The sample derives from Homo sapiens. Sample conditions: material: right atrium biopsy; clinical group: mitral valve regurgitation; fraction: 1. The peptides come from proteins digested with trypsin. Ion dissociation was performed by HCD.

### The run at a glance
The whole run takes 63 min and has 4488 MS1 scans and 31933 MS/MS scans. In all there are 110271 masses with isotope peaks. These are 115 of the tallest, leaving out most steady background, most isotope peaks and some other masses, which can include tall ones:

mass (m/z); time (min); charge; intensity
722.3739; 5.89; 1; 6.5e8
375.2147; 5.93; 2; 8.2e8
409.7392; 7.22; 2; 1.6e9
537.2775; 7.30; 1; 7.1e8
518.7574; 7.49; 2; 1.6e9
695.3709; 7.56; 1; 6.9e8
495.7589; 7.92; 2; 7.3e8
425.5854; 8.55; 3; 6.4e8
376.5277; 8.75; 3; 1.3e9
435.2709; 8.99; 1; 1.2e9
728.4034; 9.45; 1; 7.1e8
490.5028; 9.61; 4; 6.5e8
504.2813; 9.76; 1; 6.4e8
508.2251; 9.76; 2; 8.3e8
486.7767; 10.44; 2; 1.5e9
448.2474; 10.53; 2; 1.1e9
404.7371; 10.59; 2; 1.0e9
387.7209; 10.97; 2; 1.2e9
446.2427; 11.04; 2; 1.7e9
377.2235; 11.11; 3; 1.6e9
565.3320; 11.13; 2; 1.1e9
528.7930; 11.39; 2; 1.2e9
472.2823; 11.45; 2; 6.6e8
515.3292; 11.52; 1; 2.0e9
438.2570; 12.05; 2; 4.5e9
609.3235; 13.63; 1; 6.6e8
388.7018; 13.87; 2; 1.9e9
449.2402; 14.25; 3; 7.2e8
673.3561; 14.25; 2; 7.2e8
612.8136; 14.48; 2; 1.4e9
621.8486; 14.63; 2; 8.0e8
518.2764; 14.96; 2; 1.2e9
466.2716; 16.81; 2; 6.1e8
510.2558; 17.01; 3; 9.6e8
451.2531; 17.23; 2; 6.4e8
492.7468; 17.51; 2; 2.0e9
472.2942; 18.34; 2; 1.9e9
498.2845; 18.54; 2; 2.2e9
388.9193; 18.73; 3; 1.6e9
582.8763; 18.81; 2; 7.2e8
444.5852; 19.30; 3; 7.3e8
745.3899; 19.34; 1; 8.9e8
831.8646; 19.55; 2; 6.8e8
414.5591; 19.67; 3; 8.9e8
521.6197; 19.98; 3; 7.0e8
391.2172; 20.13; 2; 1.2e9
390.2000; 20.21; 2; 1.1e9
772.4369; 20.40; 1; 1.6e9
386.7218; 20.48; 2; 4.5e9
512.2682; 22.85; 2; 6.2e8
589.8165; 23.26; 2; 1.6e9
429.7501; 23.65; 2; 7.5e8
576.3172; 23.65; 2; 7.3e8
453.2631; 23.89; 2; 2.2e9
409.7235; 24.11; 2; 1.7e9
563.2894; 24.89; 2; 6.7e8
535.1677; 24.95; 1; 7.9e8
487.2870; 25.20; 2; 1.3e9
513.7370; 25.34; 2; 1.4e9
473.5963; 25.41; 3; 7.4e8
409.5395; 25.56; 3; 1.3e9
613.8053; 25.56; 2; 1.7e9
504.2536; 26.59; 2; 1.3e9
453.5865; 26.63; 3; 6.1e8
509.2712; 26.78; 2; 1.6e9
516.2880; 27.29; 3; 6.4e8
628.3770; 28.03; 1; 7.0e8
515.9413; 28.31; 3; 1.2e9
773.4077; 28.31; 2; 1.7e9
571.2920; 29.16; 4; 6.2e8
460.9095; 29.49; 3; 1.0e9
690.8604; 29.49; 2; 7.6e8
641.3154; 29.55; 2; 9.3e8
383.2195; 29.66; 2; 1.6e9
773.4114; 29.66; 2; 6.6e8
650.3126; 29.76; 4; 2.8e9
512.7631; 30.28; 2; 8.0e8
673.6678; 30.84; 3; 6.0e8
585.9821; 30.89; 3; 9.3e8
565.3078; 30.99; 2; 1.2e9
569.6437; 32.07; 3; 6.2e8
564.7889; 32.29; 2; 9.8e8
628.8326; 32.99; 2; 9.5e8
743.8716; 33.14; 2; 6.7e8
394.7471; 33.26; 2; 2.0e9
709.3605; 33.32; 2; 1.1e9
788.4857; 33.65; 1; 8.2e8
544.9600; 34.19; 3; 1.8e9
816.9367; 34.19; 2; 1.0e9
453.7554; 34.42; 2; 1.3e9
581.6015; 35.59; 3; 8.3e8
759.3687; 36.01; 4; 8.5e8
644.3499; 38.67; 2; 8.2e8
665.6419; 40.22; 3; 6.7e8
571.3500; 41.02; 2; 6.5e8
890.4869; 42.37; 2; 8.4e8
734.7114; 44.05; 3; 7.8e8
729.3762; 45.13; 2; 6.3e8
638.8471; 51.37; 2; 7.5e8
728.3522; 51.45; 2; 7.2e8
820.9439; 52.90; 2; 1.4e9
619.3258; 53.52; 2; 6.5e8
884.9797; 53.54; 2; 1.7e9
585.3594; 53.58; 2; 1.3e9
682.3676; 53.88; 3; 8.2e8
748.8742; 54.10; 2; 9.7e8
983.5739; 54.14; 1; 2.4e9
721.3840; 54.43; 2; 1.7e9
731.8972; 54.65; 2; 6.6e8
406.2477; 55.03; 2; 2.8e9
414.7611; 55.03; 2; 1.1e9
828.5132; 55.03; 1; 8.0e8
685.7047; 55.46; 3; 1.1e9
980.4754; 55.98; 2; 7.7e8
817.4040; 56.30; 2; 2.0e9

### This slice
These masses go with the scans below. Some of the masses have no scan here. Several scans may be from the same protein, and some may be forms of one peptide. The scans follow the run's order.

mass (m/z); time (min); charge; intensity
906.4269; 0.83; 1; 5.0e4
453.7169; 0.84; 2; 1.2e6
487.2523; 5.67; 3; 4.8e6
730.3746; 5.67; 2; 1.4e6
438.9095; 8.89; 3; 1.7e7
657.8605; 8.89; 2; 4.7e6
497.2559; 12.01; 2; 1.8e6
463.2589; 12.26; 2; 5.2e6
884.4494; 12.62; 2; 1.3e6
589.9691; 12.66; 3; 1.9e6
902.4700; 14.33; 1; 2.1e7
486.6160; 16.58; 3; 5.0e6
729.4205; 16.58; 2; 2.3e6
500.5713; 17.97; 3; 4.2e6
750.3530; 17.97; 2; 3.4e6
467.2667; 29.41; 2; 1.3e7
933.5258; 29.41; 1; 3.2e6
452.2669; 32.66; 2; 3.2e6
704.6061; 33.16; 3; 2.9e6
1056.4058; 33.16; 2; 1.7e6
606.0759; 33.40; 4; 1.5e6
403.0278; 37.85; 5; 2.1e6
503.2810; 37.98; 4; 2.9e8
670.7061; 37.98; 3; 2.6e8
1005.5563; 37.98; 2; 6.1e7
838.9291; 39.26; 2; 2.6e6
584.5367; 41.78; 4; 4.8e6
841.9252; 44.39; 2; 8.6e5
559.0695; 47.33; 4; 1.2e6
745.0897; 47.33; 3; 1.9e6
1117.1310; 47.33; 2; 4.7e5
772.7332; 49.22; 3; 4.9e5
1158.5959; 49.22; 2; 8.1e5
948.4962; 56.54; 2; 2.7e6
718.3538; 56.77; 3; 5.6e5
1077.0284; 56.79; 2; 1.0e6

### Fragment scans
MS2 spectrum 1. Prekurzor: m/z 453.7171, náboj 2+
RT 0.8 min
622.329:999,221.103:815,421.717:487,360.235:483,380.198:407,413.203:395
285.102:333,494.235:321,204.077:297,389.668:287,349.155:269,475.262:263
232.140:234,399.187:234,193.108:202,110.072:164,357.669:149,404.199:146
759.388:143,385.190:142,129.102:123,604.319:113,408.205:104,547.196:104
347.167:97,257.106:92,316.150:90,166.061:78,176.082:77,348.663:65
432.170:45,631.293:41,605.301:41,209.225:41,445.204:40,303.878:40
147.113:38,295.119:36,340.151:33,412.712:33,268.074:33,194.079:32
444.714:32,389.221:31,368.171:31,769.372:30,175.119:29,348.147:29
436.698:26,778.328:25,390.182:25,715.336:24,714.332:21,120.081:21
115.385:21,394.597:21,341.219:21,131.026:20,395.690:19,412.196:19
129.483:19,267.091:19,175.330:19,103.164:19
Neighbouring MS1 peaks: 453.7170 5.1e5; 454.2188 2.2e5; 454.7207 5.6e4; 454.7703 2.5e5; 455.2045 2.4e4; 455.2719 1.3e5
Fragment ions: 110.072 (Imm-H) | 120.081 (Imm-F) | 129.102 (y1-H2O) | 147.113 (y1) | 221.103 (b2-CH4SO) | 257.106 (a2) | 267.091 (b2-H2O) | 285.102 (b2) | 360.235 (y3) | 368.171 (b3-CH4SO) | 380.198 (y6^2) | 421.717 (precursor-CH4SO^2) | 432.170 (b3) | 444.714 (precursor-H2O^2) | 445.204 (precursor-NH3^2) | 475.262 (y4) | 547.196 (b4) | 604.319 (y5-H2O) | 605.301 (y5-NH3) | 622.329 (y5) | 759.388 (y6)
Peptide: M(+15.99)HFDGRK (99%)
Source protein: Striated muscle preferentially expressed protein kinase (SPEG, Q15772)

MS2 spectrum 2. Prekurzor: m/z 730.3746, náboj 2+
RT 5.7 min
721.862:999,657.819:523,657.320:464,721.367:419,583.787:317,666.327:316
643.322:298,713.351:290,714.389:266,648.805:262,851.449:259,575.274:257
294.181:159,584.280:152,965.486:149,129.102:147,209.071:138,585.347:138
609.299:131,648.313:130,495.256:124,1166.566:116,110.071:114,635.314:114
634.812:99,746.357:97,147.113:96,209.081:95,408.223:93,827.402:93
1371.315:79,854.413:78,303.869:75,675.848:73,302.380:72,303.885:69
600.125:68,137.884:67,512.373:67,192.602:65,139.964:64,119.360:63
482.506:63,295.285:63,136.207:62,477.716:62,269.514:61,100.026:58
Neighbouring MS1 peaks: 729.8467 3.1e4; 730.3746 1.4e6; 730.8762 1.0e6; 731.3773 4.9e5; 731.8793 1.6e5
Fragment ions: 110.071 (Imm-H) | 129.102 (y1-H2O) | 147.113 (y1) | 294.181 (y2) | 408.223 (y3) | 495.256 (y4) | 575.274 (b10-NH3^2) | 583.787 (b10^2) | 585.347 (b5) | 609.299 (y5) | 643.322 (y11-H2O^2) | 648.313 (b11-H2O^2) | 648.805 (b11-NH3^2) | 657.320 (b11^2) | 657.819 (b11^2 M+1) | 714.389 (b6) | 721.367 (precursor-H2O^2) | 721.862 (precursor-NH3^2) | 746.357 (y6) | 851.449 (b7) | 965.486 (b8) | 1166.566 (b10)
Peptide: RSVNKEHNSNFK (99%)
Source protein: Beta-sarcoglycan (SGCB, Q16585)

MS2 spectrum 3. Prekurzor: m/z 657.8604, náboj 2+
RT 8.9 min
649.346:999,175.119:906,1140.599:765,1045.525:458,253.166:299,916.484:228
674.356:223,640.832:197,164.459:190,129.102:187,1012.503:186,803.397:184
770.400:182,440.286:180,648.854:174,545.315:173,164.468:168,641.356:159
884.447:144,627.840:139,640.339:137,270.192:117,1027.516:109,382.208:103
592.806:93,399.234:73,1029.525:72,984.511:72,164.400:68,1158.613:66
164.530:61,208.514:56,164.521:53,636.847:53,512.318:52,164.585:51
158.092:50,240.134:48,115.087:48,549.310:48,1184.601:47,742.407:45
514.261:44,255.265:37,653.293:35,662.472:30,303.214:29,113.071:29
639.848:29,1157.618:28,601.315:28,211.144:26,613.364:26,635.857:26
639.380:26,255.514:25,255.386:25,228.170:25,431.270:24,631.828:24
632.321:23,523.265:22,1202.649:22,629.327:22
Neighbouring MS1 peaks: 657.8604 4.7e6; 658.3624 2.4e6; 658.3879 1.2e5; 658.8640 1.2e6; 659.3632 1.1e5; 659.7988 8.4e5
Fragment ions: 158.092 (y1-NH3) | 175.119 (y1) | 253.166 (b2-NH3) | 270.192 (b2) | 303.214 (y2) | 382.208 (b3-NH3) | 399.234 (b3) | 431.270 (y3) | 512.318 (b4) | 514.261 (y8-H2O^2) | 523.265 (y8^2) | 545.315 (y4) | 592.806 (y9-NH3^2) | 601.315 (y9^2) | 613.364 (a5) | 641.356 (b5) | 648.854 (precursor-H2O^2) | 649.346 (precursor-NH3^2) | 674.356 (y5) | 742.407 (a6) | 770.400 (b6) | 803.397 (y6) | 884.447 (b7) | 916.484 (y7) | 984.511 (a8) | 1012.503 (b8) | 1027.516 (y8-H2O) | 1045.525 (y8) | 1140.599 (b9) | 1184.601 (y9-NH3)
Peptide: LREIEENQKR (99%)
Source protein: Structural maintenance of chromosomes protein 1A (SMC1A, Q14683)

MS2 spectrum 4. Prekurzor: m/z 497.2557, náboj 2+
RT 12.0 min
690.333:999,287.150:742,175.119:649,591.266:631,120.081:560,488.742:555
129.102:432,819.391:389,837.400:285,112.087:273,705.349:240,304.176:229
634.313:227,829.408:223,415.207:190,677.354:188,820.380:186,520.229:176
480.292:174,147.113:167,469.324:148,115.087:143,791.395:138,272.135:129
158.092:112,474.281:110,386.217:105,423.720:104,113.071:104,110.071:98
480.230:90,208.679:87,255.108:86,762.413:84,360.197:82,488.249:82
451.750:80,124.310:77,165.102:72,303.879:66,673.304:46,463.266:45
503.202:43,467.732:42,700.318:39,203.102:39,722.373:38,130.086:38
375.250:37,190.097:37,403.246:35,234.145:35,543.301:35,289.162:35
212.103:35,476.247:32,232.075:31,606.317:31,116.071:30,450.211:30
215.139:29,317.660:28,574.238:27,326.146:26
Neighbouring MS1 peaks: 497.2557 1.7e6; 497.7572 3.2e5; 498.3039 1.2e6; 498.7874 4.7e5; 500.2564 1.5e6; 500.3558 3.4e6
Fragment ions: 112.087 (Imm-R-NH3) | 120.081 (Imm-F) | 158.092 (y1-NH3) | 175.119 (y1) | 232.075 (internal AC(+57.02)) | 272.135 (y2-NH3) | 287.150 (b2-NH3) | 289.162 (y2) | 304.176 (b2) | 317.660 (b5^2) | 360.197 (y3) | 375.250 (a3) | 386.217 (b3-NH3) | 403.246 (b3) | 415.207 (y7-NH3^2) | 423.720 (y7^2) | 474.281 (b4) | 488.249 (precursor-H2O^2) | 488.742 (precursor-NH3^2) | 503.202 (y4-NH3) | 520.229 (y4) | 574.238 (y5-NH3) | 591.266 (y5) | 606.317 (a5) | 634.313 (b5) | 673.304 (y6-NH3) | 677.354 (a6) | 690.333 (y6) | 705.349 (b6) | 791.395 (a7) | 819.391 (b7) | 829.408 (y7-NH3)
Peptide: FRVAC(+57.02)ANR (99%)
Source protein: Striated muscle preferentially expressed protein kinase (SPEG, Q15772)

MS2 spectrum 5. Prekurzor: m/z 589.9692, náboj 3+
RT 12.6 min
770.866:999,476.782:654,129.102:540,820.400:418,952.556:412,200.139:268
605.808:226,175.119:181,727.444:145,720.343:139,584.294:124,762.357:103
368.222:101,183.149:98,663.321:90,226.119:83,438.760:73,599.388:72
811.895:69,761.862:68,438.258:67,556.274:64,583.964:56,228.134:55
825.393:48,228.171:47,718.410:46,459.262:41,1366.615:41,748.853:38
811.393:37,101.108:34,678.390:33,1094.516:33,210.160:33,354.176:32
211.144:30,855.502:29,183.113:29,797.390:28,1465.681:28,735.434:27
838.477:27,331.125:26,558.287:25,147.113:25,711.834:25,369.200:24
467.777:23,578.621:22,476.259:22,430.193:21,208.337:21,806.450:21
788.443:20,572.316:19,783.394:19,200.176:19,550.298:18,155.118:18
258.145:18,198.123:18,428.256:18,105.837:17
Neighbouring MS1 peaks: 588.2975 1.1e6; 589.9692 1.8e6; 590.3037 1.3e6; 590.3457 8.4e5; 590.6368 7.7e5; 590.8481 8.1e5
Fragment ions: 101.108 (a1) | 175.119 (y1) | 200.176 (a2) | 210.160 (b2-H2O) | 211.144 (b2-NH3) | 228.171 (b2) | 331.125 (internal TND) | 368.222 (y6^2) | 369.200 (y3) | 430.193 (internal VTND) | 476.259 (y8^2) | 556.274 (y9^2) | 558.287 (b5) | 583.964 (precursor-H2O^3) | 584.294 (precursor-NH3^3) | 605.808 (y10^2) | 663.321 (y11^2) | 711.834 (y12-NH3^2) | 718.410 (y6-NH3) | 720.343 (y12^2) | 735.434 (y6) | 761.862 (y13-H2O^2) | 762.357 (y13-NH3^2) | 770.866 (y13^2) | 797.390 (b14^2) | 811.393 (y14-H2O^2) | 811.895 (y14-NH3^2) | 820.400 (y14^2) | 1094.516 (y9-NH3)
Peptide: KVTNDVC(+57.02)SEPLRGHR (99%)
Source protein: Latent-transforming growth factor beta-binding protein 2 (LTBP2, Q14767)
Likely co-fragmented peptide: NIPQGAPVKQK, 2+, precursor 590.35. Ions: 147.113 (y1) | 228.134 (b2) | 599.388 (y5) | 727.444 (y7) | 855.502 (y8) | 952.556 (y9)

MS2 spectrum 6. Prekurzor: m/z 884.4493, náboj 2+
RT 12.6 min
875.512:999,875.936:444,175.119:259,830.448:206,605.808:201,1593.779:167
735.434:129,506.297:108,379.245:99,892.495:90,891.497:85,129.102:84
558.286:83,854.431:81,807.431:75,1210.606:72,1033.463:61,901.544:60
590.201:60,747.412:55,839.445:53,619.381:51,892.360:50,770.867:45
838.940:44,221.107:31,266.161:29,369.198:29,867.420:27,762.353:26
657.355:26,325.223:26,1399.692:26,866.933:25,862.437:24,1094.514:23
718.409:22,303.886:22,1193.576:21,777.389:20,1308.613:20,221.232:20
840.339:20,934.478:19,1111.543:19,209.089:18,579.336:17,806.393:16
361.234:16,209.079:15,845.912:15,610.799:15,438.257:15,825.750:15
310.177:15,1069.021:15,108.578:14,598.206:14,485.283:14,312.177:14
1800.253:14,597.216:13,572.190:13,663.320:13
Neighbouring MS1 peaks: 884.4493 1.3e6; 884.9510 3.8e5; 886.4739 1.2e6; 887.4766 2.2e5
Same neutral mass as scan 5, in a different charge state and at about the same time. The peaks in common include that scan's b5, y1, y3, y6, y10^2, y11^2 and y13^2.
Fragment ions: 175.119 (y1) | 312.177 (y2) | 369.198 (y3) | 558.286 (b5) | 605.808 (y10^2) | 657.355 (b6) | 663.320 (y11^2) | 718.409 (y6-NH3) | 735.434 (y6) | 762.353 (y13-NH3^2) | 770.867 (y13^2) | 875.936 (precursor-NH3^2) | 934.478 (y8-NH3) | 1033.463 (b9) | 1094.514 (y9-NH3) | 1111.543 (y9) | 1193.576 (y10-NH3) | 1210.606 (y10) | 1308.613 (y11-NH3) | 1399.692 (b12) | 1593.779 (b14)
Peptide: KVTNDVC(+57.02)SEPLRGHR (99%)
Source protein: Latent-transforming growth factor beta-binding protein 2 (LTBP2, Q14767)

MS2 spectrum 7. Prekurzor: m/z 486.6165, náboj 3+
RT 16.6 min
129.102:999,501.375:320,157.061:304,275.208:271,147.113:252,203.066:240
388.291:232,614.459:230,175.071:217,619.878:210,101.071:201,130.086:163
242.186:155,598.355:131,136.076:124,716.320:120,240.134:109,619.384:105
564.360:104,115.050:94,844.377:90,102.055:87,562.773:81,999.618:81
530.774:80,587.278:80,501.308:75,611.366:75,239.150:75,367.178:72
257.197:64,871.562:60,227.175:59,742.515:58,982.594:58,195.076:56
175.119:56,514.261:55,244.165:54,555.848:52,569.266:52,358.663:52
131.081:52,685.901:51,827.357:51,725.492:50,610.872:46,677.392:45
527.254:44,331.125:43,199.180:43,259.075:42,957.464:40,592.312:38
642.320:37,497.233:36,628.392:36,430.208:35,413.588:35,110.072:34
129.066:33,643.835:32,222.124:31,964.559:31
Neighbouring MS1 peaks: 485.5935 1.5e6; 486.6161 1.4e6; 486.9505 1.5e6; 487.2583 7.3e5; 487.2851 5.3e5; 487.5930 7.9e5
Fragment ions: 101.071 (Imm-Q) | 102.055 (Imm-E) | 129.102 (y1-H2O) | 130.086 (y1-NH3) | 147.113 (y1) | 175.071 (a2) | 199.180 (internal LL-CO) | 203.066 (b2) | 227.175 (internal LL) | 242.186 (internal LK) | 257.197 (y2-H2O) | 275.208 (y2) | 331.125 (b3) | 358.663 (b6^2) | 388.291 (y3) | 501.375 (y4) | 514.261 (internal QKQE) | 555.848 (y9-NH3^2) | 564.360 (y9^2) | 569.266 (b5-H2O) | 587.278 (b5) | 614.459 (y5) | 619.384 (y10-H2O^2) | 619.878 (y10-NH3^2) | 628.392 (y10^2) | 677.392 (y11-NH3^2) | 685.901 (y11^2) | 716.320 (b6) | 725.492 (y6-NH3) | 742.515 (y6) | 827.357 (b7-NH3) | 844.377 (b7) | 871.562 (y7) | 957.464 (b8) | 982.594 (y8-NH3) | 999.618 (y8)
Peptide: SDQKQEQLLLKK (99%)
Source protein: Signal transducer and activator of transcription 1-alpha/beta (STAT1, P42224)

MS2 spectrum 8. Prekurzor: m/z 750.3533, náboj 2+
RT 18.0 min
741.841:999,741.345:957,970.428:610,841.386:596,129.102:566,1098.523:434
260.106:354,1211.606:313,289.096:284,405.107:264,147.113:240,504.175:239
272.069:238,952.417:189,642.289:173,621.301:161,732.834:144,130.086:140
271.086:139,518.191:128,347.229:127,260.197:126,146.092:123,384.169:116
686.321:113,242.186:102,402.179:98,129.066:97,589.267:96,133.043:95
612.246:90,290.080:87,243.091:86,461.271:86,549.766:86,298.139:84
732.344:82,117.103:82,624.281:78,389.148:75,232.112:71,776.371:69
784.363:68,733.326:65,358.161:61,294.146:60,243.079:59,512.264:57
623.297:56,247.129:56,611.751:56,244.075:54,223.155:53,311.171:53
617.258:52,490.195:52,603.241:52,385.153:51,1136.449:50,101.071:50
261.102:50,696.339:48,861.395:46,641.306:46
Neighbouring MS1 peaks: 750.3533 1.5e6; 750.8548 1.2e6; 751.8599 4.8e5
Fragment ions: 101.071 (a1) | 129.102 (y1-H2O) | 130.086 (y1-NH3) | 133.043 (Imm-C(cam)) | 147.113 (y1) | 242.186 (y2-H2O) | 260.197 (y2) | 261.102 (a2) | 271.086 (b2-H2O) | 272.069 (b2-NH3) | 289.096 (b2) | 347.229 (y3) | 384.169 (b3-H2O) | 385.153 (b3-NH3) | 402.179 (b3) | 461.271 (y4) | 512.264 (b4-H2O) | 549.766 (y9^2) | 611.751 (b10-H2O^2) | 612.246 (b10-NH3^2) | 621.301 (y5) | 641.306 (b5-H2O) | 642.289 (b5-NH3) | 686.321 (y11^2) | 741.345 (precursor-H2O^2) | 741.841 (precursor-NH3^2) | 784.363 (y6) | 841.386 (y7) | 861.395 (b7-H2O) | 952.417 (y8-H2O) | 970.428 (y8) | 1098.523 (y9) | 1136.449 (b9-NH3) | 1211.606 (y10)
Peptide: QC(+57.02)LKEGYC(+57.02)NSLK (99%)
Source protein: Cytochrome c oxidase assembly factor 5 (COA5, Q86WW8)

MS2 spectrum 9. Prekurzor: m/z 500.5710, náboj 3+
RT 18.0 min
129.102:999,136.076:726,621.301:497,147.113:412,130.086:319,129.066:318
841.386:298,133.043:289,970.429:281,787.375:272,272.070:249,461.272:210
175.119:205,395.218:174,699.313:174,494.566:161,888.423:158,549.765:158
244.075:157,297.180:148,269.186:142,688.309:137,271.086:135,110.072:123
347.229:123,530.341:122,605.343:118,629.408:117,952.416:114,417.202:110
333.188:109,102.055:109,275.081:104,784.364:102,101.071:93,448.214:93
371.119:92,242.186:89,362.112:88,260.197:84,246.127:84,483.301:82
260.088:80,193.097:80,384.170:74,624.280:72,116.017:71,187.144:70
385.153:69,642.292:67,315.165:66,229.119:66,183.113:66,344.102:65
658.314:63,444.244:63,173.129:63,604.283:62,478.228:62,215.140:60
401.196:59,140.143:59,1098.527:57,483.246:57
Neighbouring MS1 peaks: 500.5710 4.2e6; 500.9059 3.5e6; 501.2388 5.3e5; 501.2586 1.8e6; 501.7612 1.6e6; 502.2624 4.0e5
Same neutral mass as scan 8, in a different charge state and at about the same time. The peaks in common include scan 8's y3, y4, y5, y6, y7, y8, y9 and y9^2.
Fragment ions: 101.071 (a1) | 102.055 (Imm-E) | 129.102 (y1-H2O) | 130.086 (y1-NH3) | 133.043 (Imm-C(cam)) | 136.076 (Imm-Y) | 147.113 (y1) | 242.186 (y2-H2O) | 260.197 (y2) | 271.086 (b2-H2O) | 272.070 (b2-NH3) | 275.081 (internal C(+57.02)N) | 315.165 (internal KEG) | 344.102 (internal C(+57.02)NS-H2O) | 347.229 (y3) | 362.112 (internal C(+57.02)NS) | 384.170 (b3-H2O) | 385.153 (b3-NH3) | 444.244 (y4-NH3) | 461.272 (y4) | 478.228 (internal KEGY) | 494.566 (precursor-H2O^3) | 549.765 (y9^2) | 621.301 (y5) | 642.292 (b5-NH3) | 699.313 (b6-NH3) | 784.364 (y6) | 841.386 (y7) | 952.416 (y8-H2O) | 970.429 (y8) | 1098.527 (y9)
Peptide: QC(+57.02)LKEGYC(+57.02)NSLK (99%)
Source protein: Cytochrome c oxidase assembly factor 5 (COA5, Q86WW8)

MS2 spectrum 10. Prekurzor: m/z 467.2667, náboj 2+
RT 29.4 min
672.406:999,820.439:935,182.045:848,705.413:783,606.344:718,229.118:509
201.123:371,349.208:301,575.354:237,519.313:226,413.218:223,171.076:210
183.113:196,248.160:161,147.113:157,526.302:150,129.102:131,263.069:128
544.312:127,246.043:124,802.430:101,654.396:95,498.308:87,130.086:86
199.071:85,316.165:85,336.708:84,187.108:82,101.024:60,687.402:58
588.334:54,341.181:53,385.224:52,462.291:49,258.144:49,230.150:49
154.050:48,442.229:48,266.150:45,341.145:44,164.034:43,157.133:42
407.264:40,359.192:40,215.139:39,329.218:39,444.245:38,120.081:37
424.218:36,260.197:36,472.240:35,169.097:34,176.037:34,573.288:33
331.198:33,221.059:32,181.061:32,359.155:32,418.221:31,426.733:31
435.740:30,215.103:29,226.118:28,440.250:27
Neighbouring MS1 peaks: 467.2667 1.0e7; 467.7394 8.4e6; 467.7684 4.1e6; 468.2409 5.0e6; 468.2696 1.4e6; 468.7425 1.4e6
Fragment ions: 129.102 (y1-H2O) | 130.086 (y1-NH3) | 147.113 (y1) | 169.097 (internal VS-H2O) | 187.108 (internal VS) | 201.123 (a2) | 215.103 (internal N(+0.98)V) | 215.139 (internal LT) | 229.118 (b2) | 230.150 (y2-H2O) | 248.160 (y2) | 258.144 (internal SGL) | 331.198 (y3-H2O) | 349.208 (y3) | 359.155 (internal N(+0.98)VSG) | 359.192 (internal SGLT) | 444.245 (a5) | 462.291 (y4) | 472.240 (b5) | 519.313 (y5) | 588.334 (y6-H2O) | 606.344 (y6) | 687.402 (y7-H2O) | 705.413 (y7) | 802.430 (y8-H2O) | 820.439 (y8)
Peptide: IN(+0.98)VSGLTTK (99%)
Source protein: Aspartate aminotransferase, cytoplasmic (GOT1, P17174)

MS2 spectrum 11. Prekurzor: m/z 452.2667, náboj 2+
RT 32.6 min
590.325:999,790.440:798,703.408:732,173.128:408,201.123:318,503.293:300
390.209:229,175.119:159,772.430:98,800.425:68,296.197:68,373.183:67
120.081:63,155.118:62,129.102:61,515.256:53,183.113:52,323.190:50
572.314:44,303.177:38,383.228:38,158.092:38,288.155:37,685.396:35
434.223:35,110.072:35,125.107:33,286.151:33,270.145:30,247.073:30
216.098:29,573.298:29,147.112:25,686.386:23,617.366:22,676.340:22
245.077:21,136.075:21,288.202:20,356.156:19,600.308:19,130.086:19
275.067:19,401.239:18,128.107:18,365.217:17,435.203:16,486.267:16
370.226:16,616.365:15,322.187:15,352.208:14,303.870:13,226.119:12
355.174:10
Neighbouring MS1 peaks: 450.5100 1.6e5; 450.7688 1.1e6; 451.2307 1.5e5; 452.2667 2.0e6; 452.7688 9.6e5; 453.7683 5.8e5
Fragment ions: 158.092 (y1-NH3) | 173.128 (a2) | 175.119 (y1) | 183.113 (b2-H2O) | 201.123 (b2) | 216.098 (internal SQ) | 270.145 (internal SLS-H2O) | 286.151 (y2-NH3) | 288.155 (internal SLS) | 296.197 (b3-H2O) | 303.177 (y2) | 352.208 (y6^2) | 373.183 (y3-NH3) | 383.228 (b4-H2O) | 390.209 (y3) | 401.239 (b4) | 486.267 (y4-NH3) | 503.293 (y4) | 572.314 (y5-H2O) | 573.298 (y5-NH3) | 590.325 (y5) | 685.396 (y6-H2O) | 686.386 (y6-NH3) | 703.408 (y6) | 772.430 (y7-H2O) | 790.440 (y7)
Peptide: LSLSLSQR (99%)
Source protein: Striated muscle preferentially expressed protein kinase (SPEG, Q15772)

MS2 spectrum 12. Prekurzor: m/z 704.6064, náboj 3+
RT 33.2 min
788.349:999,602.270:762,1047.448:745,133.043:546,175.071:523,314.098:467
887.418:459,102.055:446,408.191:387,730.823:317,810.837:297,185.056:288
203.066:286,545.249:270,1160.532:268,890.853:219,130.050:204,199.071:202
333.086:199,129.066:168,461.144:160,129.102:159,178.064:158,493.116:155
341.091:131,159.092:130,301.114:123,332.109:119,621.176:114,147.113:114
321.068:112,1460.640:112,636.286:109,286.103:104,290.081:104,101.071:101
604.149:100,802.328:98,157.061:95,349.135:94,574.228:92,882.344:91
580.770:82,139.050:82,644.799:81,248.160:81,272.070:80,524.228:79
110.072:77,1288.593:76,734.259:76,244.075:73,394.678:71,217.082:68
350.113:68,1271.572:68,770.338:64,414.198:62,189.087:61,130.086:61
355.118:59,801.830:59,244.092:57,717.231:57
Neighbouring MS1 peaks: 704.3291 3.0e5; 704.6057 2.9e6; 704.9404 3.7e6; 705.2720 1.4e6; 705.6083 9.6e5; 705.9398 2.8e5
Fragment ions: 101.071 (Imm-Q) | 102.055 (Imm-E) | 110.072 (Imm-H) | 129.102 (y1-H2O) | 130.086 (y1-NH3) | 133.043 (Imm-C(cam)) | 147.113 (y1) | 159.092 (Imm-W) | 175.071 (a2) | 185.056 (b2-H2O) | 189.087 (internal SE-CO) | 199.071 (internal SE-H2O) | 203.066 (b2) | 217.082 (internal SE) | 244.092 (internal DQ) | 248.160 (y2) | 272.070 (internal EC(+57.02)-H2O) | 290.081 (internal EC(+57.02)) | 301.114 (internal GDQ) | 314.098 (b3-H2O) | 321.068 (internal C(+57.02)C(+57.02)) | 332.109 (b3) | 333.086 (internal C(+57.02)GD) | 355.118 (internal GHC(+57.02)) | 394.678 (y6^2) | 408.191 (y3) | 414.198 (internal GDQL) | 461.144 (internal C(+57.02)GDQ) | 493.116 (internal C(+57.02)C(+57.02)GD) | 524.228 (y8^2) | 545.249 (y4) | 580.770 (y9^2) | 602.270 (y5) | 636.286 (y10-NH3^2) | 644.799 (y10^2) | 730.823 (y12^2) | 770.338 (y6-H2O) | 788.349 (y6) | 801.830 (y13-H2O^2) | 802.328 (y13-NH3^2) | 810.837 (y13^2) | 882.344 (y14-NH3^2) | 887.418 (y7) | 890.853 (y14^2) | 1047.448 (y8) | 1160.532 (y9) | 1271.572 (y10-NH3) | 1288.593 (y10) | 1460.640 (y12)
Peptide: DSEC(+57.02)C(+57.02)GDQLC(+57.02)VWGHC(+57.02)TK (99%)
Source protein: Dickkopf-related protein 3 (DKK3, Q9UBP4)

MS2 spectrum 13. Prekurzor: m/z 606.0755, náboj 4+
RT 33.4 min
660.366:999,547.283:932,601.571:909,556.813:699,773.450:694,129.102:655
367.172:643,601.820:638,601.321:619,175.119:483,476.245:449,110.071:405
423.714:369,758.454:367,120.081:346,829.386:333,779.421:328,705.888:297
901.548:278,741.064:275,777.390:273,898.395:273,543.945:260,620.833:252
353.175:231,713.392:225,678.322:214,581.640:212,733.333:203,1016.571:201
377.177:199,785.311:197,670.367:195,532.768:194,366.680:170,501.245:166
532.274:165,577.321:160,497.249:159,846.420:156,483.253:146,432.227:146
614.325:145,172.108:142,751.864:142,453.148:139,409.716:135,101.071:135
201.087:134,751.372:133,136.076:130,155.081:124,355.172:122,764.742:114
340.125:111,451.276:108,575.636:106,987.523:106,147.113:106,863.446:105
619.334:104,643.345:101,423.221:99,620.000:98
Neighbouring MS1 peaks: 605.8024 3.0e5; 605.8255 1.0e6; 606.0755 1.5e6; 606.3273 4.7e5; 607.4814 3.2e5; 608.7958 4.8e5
Fragment ions: 101.071 (a1) | 110.071 (Imm-H) | 120.081 (Imm-F) | 172.108 (a2) | 175.119 (y1) | 340.125 (internal SHD) | 366.680 (b6-H2O^2) | 367.172 (b6-NH3^2) | 377.177 (y3) | 423.221 (b11^3) | 423.714 (b7-NH3^2) | 432.227 (b7^2) | 451.276 (y8^2) | 476.245 (y4) | 497.249 (b8-NH3^2) | 532.274 (b9-H2O^2) | 532.768 (b9-NH3^2) | 547.283 (y5) | 577.321 (y10^2) | 601.321 (precursor-H2O^4) | 601.571 (precursor-NH3^4) | 601.820 (precursor-NH3^4 M+1) | 620.833 (y11^2) | 643.345 (y17^3) | 660.366 (y6) | 670.367 (y12^2) | 705.888 (y13^2) | 733.333 (b6-NH3) | 741.064 (y19^3) | 751.372 (b13-H2O^2) | 751.864 (b13-NH3^2) | 764.742 (y20^3) | 773.450 (y7) | 779.421 (y14^2) | 846.420 (b7-NH3) | 863.446 (b7) | 901.548 (y8) | 1016.571 (y9)
Peptide: QAHREQLFAVSHDKLLAVSDR with an M+1 precursor (99%)
Source protein: Presequence protease, mitochondrial (PITRM1, Q5JRX3)

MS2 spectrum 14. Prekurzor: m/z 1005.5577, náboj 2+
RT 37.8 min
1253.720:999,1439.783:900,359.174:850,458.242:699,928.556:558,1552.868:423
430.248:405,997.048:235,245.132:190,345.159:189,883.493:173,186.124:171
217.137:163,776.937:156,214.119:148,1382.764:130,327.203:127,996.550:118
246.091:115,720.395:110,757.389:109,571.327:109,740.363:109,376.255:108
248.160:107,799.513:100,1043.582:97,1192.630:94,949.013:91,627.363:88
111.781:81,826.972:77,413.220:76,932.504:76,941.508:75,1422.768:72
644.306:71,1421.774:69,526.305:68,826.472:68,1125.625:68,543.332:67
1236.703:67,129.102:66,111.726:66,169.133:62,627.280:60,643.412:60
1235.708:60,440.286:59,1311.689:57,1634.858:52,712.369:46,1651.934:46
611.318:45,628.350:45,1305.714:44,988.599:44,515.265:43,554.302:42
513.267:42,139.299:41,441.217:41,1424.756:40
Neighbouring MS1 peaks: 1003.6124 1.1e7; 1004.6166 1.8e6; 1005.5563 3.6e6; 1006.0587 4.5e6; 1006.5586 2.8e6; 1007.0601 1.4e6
Fragment ions: 129.102 (y1-H2O) | 186.124 (internal NV-CO) | 214.119 (internal NV) | 217.137 (a2) | 245.132 (b2) | 246.091 (internal MN) | 248.160 (y2) | 327.203 (internal NVI) | 345.159 (internal MNV) | 359.174 (b3) | 376.255 (y3) | 430.248 (a4) | 440.286 (internal PIKT) | 441.217 (b4-NH3) | 458.242 (b4) | 543.332 (a5) | 554.302 (b5-NH3) | 571.327 (b5) | 611.318 (b6-NH3) | 627.363 (y11^2) | 628.350 (b6) | 643.412 (y6) | 720.395 (y13^2) | 740.363 (b7-NH3) | 757.389 (b7) | 776.937 (y14^2) | 799.513 (y7) | 826.472 (y15^2) | 826.972 (y15^2 M+1) | 883.493 (y16^2) | 928.556 (y8) | 932.504 (b17^2) | 949.013 (y17^2) | 996.550 (precursor-H2O^2) | 997.048 (precursor-NH3^2) | 1043.582 (y9) | 1235.708 (y11-H2O) | 1236.703 (y11-NH3) | 1253.720 (y11) | 1382.764 (y12) | 1421.774 (y13-H2O) | 1422.768 (y13-NH3) | 1439.783 (y13) | 1552.868 (y14) | 1634.858 (b15) | 1651.934 (y15)
Peptide: IMNVIGEPIDERGPIKTK (99%)
Source protein: ATP synthase F(1) complex subunit beta, mitochondrial (ATP5F1B, P06576)

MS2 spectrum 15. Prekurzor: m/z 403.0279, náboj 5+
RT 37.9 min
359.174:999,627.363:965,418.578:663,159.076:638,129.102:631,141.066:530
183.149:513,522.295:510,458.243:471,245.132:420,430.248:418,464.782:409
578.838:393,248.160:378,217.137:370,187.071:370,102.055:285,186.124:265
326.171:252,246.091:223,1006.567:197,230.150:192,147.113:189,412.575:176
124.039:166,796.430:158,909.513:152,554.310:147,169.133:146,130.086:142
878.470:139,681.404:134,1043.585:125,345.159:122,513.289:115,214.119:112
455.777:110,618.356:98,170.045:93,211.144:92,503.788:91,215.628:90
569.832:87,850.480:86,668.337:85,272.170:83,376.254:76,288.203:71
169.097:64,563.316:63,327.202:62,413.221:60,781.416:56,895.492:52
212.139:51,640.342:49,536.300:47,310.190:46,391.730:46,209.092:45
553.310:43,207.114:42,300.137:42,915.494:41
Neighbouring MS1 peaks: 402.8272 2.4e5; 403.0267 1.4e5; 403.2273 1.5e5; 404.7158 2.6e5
Fragment ions: 102.055 (Imm-E) | 129.102 (y1-H2O) | 130.086 (y1-NH3) | 147.113 (y1) | 159.076 (internal GE-CO) | 183.149 (internal PI-CO) | 186.124 (internal NV-CO) | 187.071 (internal GE) | 211.144 (internal PI) | 214.119 (internal NV) | 217.137 (a2) | 230.150 (y2-H2O) | 245.132 (b2) | 246.091 (internal MN) | 248.160 (y2) | 310.190 (y8^3) | 326.171 (internal PID) | 327.202 (internal NVI) | 345.159 (internal MNV) | 359.174 (b3) | 376.254 (y3) | 418.578 (y11^3) | 430.248 (a4) | 455.777 (y8-H2O^2) | 458.243 (b4) | 464.782 (y8^2) | 513.289 (y9-H2O^2) | 522.295 (y9^2) | 569.832 (y10-H2O^2) | 578.838 (y10^2) | 618.356 (y11-H2O^2) | 627.363 (y11^2) | 668.337 (internal PIDERG) | 1043.585 (y9)
Peptide: IMNVIGEPIDERGPIKTK with an M+1 precursor (99%)
Source protein: ATP synthase F(1) complex subunit beta, mitochondrial (ATP5F1B, P06576)

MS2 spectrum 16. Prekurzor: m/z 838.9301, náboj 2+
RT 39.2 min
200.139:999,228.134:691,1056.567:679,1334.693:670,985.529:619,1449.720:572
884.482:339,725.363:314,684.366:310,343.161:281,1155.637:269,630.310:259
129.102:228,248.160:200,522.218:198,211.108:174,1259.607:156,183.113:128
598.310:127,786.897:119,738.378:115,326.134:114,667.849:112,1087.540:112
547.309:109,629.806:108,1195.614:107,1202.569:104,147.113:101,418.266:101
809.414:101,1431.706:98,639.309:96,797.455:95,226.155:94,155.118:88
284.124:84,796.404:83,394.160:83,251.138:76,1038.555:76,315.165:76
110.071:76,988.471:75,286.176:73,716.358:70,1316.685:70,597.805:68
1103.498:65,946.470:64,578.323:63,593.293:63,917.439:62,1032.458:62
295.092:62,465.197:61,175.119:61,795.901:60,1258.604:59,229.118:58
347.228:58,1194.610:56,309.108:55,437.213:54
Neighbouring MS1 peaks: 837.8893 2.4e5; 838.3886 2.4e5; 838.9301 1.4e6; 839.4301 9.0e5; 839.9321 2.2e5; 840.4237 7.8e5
Fragment ions: no assignments
Peptide: no confident match

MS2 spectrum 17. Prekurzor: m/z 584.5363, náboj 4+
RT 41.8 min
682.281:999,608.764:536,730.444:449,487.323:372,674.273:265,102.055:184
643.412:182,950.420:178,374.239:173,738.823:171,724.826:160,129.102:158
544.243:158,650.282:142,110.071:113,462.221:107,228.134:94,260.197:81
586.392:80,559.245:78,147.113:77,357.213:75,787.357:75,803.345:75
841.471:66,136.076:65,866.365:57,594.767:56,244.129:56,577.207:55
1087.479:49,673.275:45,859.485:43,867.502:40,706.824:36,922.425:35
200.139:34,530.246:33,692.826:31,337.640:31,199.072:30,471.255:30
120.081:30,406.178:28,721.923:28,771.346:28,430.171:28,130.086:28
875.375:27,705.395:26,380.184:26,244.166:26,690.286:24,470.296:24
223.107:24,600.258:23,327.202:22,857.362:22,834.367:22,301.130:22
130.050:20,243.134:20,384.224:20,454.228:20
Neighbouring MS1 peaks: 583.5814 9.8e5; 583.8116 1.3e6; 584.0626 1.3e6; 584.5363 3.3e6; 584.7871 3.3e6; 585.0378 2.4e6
Fragment ions: 102.055 (Imm-E) | 110.071 (Imm-H) | 129.102 (y1-H2O) | 130.086 (y1-NH3) | 136.076 (Imm-Y) | 147.113 (y1) | 200.139 (internal IN-CO) | 228.134 (internal IN) | 243.134 (internal IE) | 244.129 (internal SGV) | 244.166 (y4^2) | 260.197 (y2) | 301.130 (internal YH) | 327.202 (internal VIN) | 337.640 (b6^2) | 357.213 (y3-NH3) | 374.239 (y3) | 384.224 (internal GVIN) | 406.178 (b10^3) | 430.171 (internal YHE) | 470.296 (y4-NH3) | 487.323 (y4) | 544.243 (b9^2) | 559.245 (b5) | 577.207 (internal YHEM(+15.99)) | 586.392 (y5) | 608.764 (b10^2) | 643.412 (y6) | 673.275 (b11-H2O^2) | 674.273 (b6) | 682.281 (b11^2) | 730.444 (y7) | 738.823 (b12^2) | 787.357 (b7) | 803.345 (b13^2) | 841.471 (y8-H2O) | 859.485 (y8) | 866.365 (b15-H2O^2) | 875.375 (b15^2) | 922.425 (a8) | 950.420 (b8) | 1087.479 (b9)
Peptide: TREGN(+0.98)DLYHEM(+15.99)IESGVINLK (90%)
Source protein: ATP synthase F(1) complex subunit beta, mitochondrial (ATP5F1B, P06576)

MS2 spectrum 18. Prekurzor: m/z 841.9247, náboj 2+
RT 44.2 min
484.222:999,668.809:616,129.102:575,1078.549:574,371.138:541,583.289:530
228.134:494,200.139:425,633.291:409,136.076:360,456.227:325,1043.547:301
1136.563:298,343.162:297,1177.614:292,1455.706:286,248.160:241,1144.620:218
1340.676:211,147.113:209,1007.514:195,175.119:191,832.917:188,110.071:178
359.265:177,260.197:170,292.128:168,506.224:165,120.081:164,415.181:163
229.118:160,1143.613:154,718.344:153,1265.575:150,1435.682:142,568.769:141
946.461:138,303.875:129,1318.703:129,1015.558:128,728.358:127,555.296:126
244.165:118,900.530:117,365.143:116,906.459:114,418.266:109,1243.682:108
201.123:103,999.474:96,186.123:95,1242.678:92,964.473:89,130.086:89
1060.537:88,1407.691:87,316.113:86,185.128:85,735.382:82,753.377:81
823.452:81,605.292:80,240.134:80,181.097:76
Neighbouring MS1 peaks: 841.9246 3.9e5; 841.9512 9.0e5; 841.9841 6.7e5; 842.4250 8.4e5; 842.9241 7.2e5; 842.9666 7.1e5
Fragment ions: no assignments
Peptide: none found

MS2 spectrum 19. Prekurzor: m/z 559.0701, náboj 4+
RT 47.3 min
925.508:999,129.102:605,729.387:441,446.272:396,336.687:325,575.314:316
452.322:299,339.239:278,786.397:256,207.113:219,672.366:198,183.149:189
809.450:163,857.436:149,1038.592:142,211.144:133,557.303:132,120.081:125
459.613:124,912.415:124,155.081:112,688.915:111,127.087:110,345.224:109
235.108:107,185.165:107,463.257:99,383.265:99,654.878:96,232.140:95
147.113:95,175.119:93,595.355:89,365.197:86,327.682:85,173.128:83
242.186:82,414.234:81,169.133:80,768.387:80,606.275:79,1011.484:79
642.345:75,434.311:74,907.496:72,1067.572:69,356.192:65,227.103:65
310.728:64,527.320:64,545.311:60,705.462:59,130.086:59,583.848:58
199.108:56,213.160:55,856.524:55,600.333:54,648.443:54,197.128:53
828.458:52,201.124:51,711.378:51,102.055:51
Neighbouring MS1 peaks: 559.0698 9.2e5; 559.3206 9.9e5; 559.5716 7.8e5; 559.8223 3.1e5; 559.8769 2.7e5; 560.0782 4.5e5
Fragment ions: 102.055 (Imm-E) | 127.087 (internal GP-CO) | 155.081 (internal GP) | 169.133 (internal PV-CO) | 175.119 (y1) | 183.149 (internal PI-CO) | 185.165 (internal VL-CO) | 197.128 (internal PV) | 199.108 (b4-NH3^2) | 211.144 (internal PI) | 213.160 (internal VL) | 227.103 (internal PE) | 232.140 (y2) | 242.186 (internal IK) | 327.682 (y6-H2O^2) | 336.687 (y6^2) | 339.239 (internal PIK) | 345.224 (y3) | 414.234 (b4) | 446.272 (y4) | 452.322 (internal PIKI) | 459.613 (y13^3) | 463.257 (y9^2) | 527.320 (b5) | 557.303 (y5-H2O) | 575.314 (y5) | 583.848 (y11^2) | 642.345 (b6) | 648.443 (internal PIKIPV) | 654.878 (b13^2) | 672.366 (y6) | 688.915 (y13^2) | 768.387 (b8-H2O) | 786.397 (b8) | 828.458 (y8) | 857.436 (b9) | 907.496 (y9-H2O) | 925.508 (y9) | 1038.592 (y10) | 1067.572 (b11)
Peptide: GQ(+0.98)KVLDSGAPIKIPVGPETLGR (95%)
Source protein: ATP synthase F(1) complex subunit beta, mitochondrial (ATP5F1B, P06576)

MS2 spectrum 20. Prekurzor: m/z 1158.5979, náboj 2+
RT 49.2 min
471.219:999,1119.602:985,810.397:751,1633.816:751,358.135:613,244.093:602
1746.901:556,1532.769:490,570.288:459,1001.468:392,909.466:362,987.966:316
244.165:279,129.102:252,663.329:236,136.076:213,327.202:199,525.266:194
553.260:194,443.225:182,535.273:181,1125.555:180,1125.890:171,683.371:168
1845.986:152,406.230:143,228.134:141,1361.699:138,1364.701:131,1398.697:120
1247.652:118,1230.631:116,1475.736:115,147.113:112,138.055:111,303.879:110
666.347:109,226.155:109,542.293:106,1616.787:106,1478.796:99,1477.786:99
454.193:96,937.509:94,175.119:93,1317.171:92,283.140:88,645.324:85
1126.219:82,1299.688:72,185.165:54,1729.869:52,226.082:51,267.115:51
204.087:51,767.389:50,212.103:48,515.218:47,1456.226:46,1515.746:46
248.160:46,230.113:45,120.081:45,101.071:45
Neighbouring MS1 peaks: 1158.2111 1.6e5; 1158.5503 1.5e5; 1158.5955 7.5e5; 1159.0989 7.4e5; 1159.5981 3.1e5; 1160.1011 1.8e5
Fragment ions: 101.071 (Imm-Q) | 120.081 (Imm-F) | 129.102 (y1-H2O) | 147.113 (y1) | 226.082 (b2-H2O) | 228.134 (internal NL) | 244.093 (b2) | 248.160 (y2) | 327.202 (internal NLV) | 358.135 (b3) | 406.230 (y4) | 443.225 (a4) | 454.193 (b4-NH3) | 471.219 (b4) | 535.273 (y5) | 542.293 (a5) | 553.260 (b5-NH3) | 570.288 (b5) | 645.324 (y6-H2O) | 663.329 (y6) | 666.347 (b6-NH3) | 683.371 (b6) | 767.389 (b7-NH3) | 810.397 (y7) | 909.466 (y8) | 1119.602 (y10) | 1230.631 (y11-NH3) | 1247.652 (y11) | 1361.699 (y12) | 1475.736 (y13) | 1515.746 (y14-NH3) | 1532.769 (y14) | 1616.787 (y15-NH3) | 1633.816 (y15) | 1729.869 (y16-NH3) | 1746.901 (y16)
Peptide: NENLVITGNNQPIVFQQ(+0.98)GTTK (98%)
Source protein: Beta-sarcoglycan (SGCB, Q16585)

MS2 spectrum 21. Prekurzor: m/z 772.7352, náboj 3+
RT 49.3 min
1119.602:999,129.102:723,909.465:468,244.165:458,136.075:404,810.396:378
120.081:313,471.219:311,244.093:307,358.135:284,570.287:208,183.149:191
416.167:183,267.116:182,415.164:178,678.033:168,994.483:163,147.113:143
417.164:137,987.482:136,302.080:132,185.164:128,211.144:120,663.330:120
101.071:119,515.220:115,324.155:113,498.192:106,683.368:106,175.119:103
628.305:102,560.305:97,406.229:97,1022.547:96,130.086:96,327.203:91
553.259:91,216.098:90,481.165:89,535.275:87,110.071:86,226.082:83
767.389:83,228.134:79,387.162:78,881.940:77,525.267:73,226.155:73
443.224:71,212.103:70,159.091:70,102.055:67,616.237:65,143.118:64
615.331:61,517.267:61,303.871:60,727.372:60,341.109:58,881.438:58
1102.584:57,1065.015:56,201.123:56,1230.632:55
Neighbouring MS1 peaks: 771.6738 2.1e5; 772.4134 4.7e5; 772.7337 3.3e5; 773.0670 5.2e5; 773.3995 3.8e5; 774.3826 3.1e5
Same neutral mass as scan 20, at another charge and at about the same time. Recurring here: scan 20's b6, y1, y4, y5, y6, y7, y8 and y10.
Fragment ions: 101.071 (Imm-Q) | 102.055 (Imm-E) | 120.081 (Imm-F) | 129.102 (y1-H2O) | 130.086 (y1-NH3) | 147.113 (y1) | 183.149 (internal PI-CO) | 211.144 (internal PI) | 216.098 (a2) | 226.082 (b2-H2O) | 228.134 (internal NL) | 244.093 (b2) | 327.203 (internal NLV) | 341.109 (b3-NH3) | 358.135 (b3) | 387.162 (internal TGNN) | 406.229 (y4) | 443.224 (a4) | 471.219 (b4) | 535.275 (y5) | 553.259 (b5-NH3) | 560.305 (y10^2) | 570.287 (b5) | 615.331 (y11-H2O^2) | 663.330 (y6) | 683.368 (b6) | 767.389 (b7-NH3) | 810.396 (y7) | 909.465 (y8) | 1022.547 (y9) | 1102.584 (y10-NH3) | 1119.602 (y10) | 1230.632 (y11-NH3)
Peptide: NENLVITGNNQPIVFQQ(+0.98)GTTK (85%); alternatively NENLVITGNNQPIVFQ(+0.98)QGTTK (15%)
The site of the modification is ambiguous.
Source protein: Beta-sarcoglycan (SGCB, Q16585)

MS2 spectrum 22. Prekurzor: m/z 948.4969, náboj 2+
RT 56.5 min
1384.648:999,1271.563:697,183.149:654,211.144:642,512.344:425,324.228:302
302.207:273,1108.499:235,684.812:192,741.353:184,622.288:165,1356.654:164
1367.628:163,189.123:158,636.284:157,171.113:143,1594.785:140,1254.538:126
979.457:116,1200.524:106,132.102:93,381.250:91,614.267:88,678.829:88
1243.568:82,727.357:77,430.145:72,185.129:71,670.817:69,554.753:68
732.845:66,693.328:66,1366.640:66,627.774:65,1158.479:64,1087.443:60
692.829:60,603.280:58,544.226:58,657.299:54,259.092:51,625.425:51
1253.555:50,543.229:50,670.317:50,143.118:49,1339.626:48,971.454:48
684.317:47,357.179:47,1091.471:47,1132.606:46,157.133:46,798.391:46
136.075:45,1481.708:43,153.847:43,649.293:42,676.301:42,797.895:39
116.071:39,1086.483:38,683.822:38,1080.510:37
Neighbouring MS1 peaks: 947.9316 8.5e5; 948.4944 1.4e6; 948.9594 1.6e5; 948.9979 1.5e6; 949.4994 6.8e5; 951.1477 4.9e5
Fragment ions: 132.102 (y1) | 136.075 (Imm-Y) | 157.133 (a2) | 171.113 (y2-H2O) | 183.149 (internal LP-CO) | 185.129 (b2) | 189.123 (y2) | 211.144 (internal LP) | 302.207 (y3) | 324.228 (internal LPI) | 381.250 (internal PILG) | 512.344 (y5) | 554.753 (b10^2) | 625.425 (y6) | 627.774 (b11-NH3^2) | 636.284 (b11^2) | 683.822 (b12-H2O^2) | 684.317 (b12-NH3^2) | 692.829 (b12^2) | 693.328 (b12^2 M+1) | 732.845 (b13-NH3^2) | 741.353 (b13^2) | 797.895 (b14^2) | 798.391 (b14^2 M+1) | 979.457 (b9) | 1080.510 (a10) | 1091.471 (b10-NH3) | 1108.499 (b10) | 1243.568 (a11) | 1253.555 (b11-H2O) | 1254.538 (b11-NH3) | 1271.563 (b11) | 1356.654 (a12) | 1366.640 (b12-H2O) | 1367.628 (b12-NH3) | 1384.648 (b12) | 1481.708 (b13) | 1594.785 (b14)
Peptide: IANDNSLNHEYLPILGL (98%)
Source protein: Aspartate aminotransferase, cytoplasmic (GOT1, P17174)

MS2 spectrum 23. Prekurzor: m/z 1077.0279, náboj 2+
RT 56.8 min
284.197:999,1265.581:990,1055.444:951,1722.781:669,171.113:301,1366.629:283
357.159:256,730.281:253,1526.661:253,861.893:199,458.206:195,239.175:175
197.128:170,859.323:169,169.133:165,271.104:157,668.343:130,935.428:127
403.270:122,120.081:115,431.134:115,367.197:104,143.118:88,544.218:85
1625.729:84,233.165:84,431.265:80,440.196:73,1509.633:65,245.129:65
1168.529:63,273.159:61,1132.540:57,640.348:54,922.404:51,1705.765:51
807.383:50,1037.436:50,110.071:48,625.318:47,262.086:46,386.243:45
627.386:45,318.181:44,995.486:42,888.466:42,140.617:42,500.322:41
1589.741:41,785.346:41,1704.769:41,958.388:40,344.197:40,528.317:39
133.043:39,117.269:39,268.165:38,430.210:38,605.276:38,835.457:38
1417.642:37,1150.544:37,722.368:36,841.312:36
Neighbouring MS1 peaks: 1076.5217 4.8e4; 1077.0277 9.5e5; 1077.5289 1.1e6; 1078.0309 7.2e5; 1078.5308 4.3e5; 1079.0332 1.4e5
Fragment ions: 110.071 (Imm-H) | 120.081 (Imm-F) | 133.043 (Imm-C(cam)) | 143.118 (a2) | 169.133 (internal PV-CO) | 171.113 (b2) | 197.128 (internal PV) | 245.129 (internal FP) | 262.086 (internal C(+57.02)T) | 271.104 (y2) | 284.197 (b3) | 344.197 (internal FPV) | 357.159 (internal PVC(+57.02)) | 403.270 (a4) | 431.134 (y3) | 431.265 (b4) | 458.206 (internal PVC(+57.02)T) | 500.322 (a5) | 528.317 (b5) | 544.218 (y4) | 625.318 (internal PVEGEL) | 627.386 (b6) | 668.343 (internal PVC(+57.02)TPL) | 730.281 (y6) | 841.312 (y7-H2O) | 859.323 (y7) | 861.893 (y15^2) | 888.466 (b8) | 935.428 (y16^2) | 958.388 (y8) | 1037.436 (y9-H2O) | 1055.444 (y9) | 1168.529 (y10) | 1265.581 (y11) | 1366.629 (y12) | 1526.661 (y13) | 1625.729 (y14) | 1704.769 (y15-H2O) | 1705.765 (y15-H2O M+1) | 1722.781 (y15)
Peptide: GLLFPVC(+57.02)TPLPVEGELC(+57.02)HD (99%)
Source protein: Dickkopf-related protein 3 (DKK3, Q9UBP4)

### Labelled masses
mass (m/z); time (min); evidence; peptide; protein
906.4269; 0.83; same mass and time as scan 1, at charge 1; M(+15.99)HFDGRK; SPEG
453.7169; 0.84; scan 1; M(+15.99)HFDGRK; SPEG
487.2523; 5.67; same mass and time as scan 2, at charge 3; RSVNKEHNSNFK; SGCB
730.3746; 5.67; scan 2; RSVNKEHNSNFK; SGCB
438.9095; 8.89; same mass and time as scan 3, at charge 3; LREIEENQKR; SMC1A
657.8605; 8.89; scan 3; LREIEENQKR; SMC1A
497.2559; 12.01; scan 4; FRVAC(+57.02)ANR; SPEG
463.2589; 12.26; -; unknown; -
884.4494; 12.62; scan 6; KVTNDVC(+57.02)SEPLRGHR; LTBP2
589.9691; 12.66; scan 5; KVTNDVC(+57.02)SEPLRGHR; LTBP2
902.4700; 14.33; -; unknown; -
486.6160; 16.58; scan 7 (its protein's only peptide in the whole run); SDQKQEQLLLKK; STAT1 (rests on one peptide)
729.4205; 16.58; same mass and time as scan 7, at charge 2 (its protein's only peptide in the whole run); SDQKQEQLLLKK; STAT1 (rests on one peptide)
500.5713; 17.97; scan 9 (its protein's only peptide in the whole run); QC(+57.02)LKEGYC(+57.02)NSLK; COA5 (rests on one peptide)
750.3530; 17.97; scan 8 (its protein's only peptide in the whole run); QC(+57.02)LKEGYC(+57.02)NSLK; COA5 (rests on one peptide)
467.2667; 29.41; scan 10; IN(+0.98)VSGLTTK; GOT1
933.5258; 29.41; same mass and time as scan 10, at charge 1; IN(+0.98)VSGLTTK; GOT1
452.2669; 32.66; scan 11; LSLSLSQR; SPEG
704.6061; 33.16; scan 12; DSEC(+57.02)C(+57.02)GDQLC(+57.02)VWGHC(+57.02)TK; DKK3
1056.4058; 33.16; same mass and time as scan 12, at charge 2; DSEC(+57.02)C(+57.02)GDQLC(+57.02)VWGHC(+57.02)TK; DKK3
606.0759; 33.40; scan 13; QAHREQLFAVSHDKLLAVSDR with an M+1 precursor; PITRM1
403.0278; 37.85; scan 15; IMNVIGEPIDERGPIKTK with an M+1 precursor; ATP5F1B
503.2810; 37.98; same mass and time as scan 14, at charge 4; IMNVIGEPIDERGPIKTK; ATP5F1B
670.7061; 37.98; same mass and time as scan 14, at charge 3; IMNVIGEPIDERGPIKTK; ATP5F1B
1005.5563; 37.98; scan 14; IMNVIGEPIDERGPIKTK; ATP5F1B
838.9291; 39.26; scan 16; unknown; -
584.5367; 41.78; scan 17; TREGN(+0.98)DLYHEM(+15.99)IESGVINLK; ATP5F1B
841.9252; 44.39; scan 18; unknown; -
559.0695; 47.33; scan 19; GQ(+0.98)KVLDSGAPIKIPVGPETLGR; ATP5F1B
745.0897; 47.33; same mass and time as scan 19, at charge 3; GQ(+0.98)KVLDSGAPIKIPVGPETLGR; ATP5F1B
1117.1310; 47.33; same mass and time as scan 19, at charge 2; GQ(+0.98)KVLDSGAPIKIPVGPETLGR; ATP5F1B
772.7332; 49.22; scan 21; NENLVITGNNQPIVFQQ(+0.98)GTTK (site uncertain); SGCB
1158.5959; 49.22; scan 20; NENLVITGNNQPIVFQQ(+0.98)GTTK; SGCB
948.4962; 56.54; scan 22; IANDNSLNHEYLPILGL; GOT1
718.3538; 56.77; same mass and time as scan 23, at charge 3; GLLFPVC(+57.02)TPLPVEGELC(+57.02)HD; DKK3
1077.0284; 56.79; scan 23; GLLFPVC(+57.02)TPLPVEGELC(+57.02)HD; DKK3

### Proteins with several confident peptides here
- Scans 1, 4 and 11: 3 peptides of Striated muscle preferentially expressed protein kinase (SPEG, Q15772). These scans cover residues 1017-1023, 2409-2416 and 2746-2753 of its 3267 residues.
- Scans 2, 20 and 21: 2 peptides of Beta-sarcoglycan (SGCB, Q16585). These scans cover residues 30-41 and 132-152 of its 318 residues.
- Scans 10 and 22: 2 peptides of Aspartate aminotransferase, cytoplasmic (GOT1, P17174). These scans cover residues 61-77 and 388-396 of its 413 residues.
- Scans 12 and 23: 2 peptides of Dickkopf-related protein 3 (DKK3, Q9UBP4). These scans cover residues 181-197 and 225-243 of its 350 residues.
- Scans 14, 15, 17 and 19: 3 peptides of ATP synthase F(1) complex subunit beta, mitochondrial (ATP5F1B, P06576). These scans cover residues 122-161 and 240-259 of its 529 residues.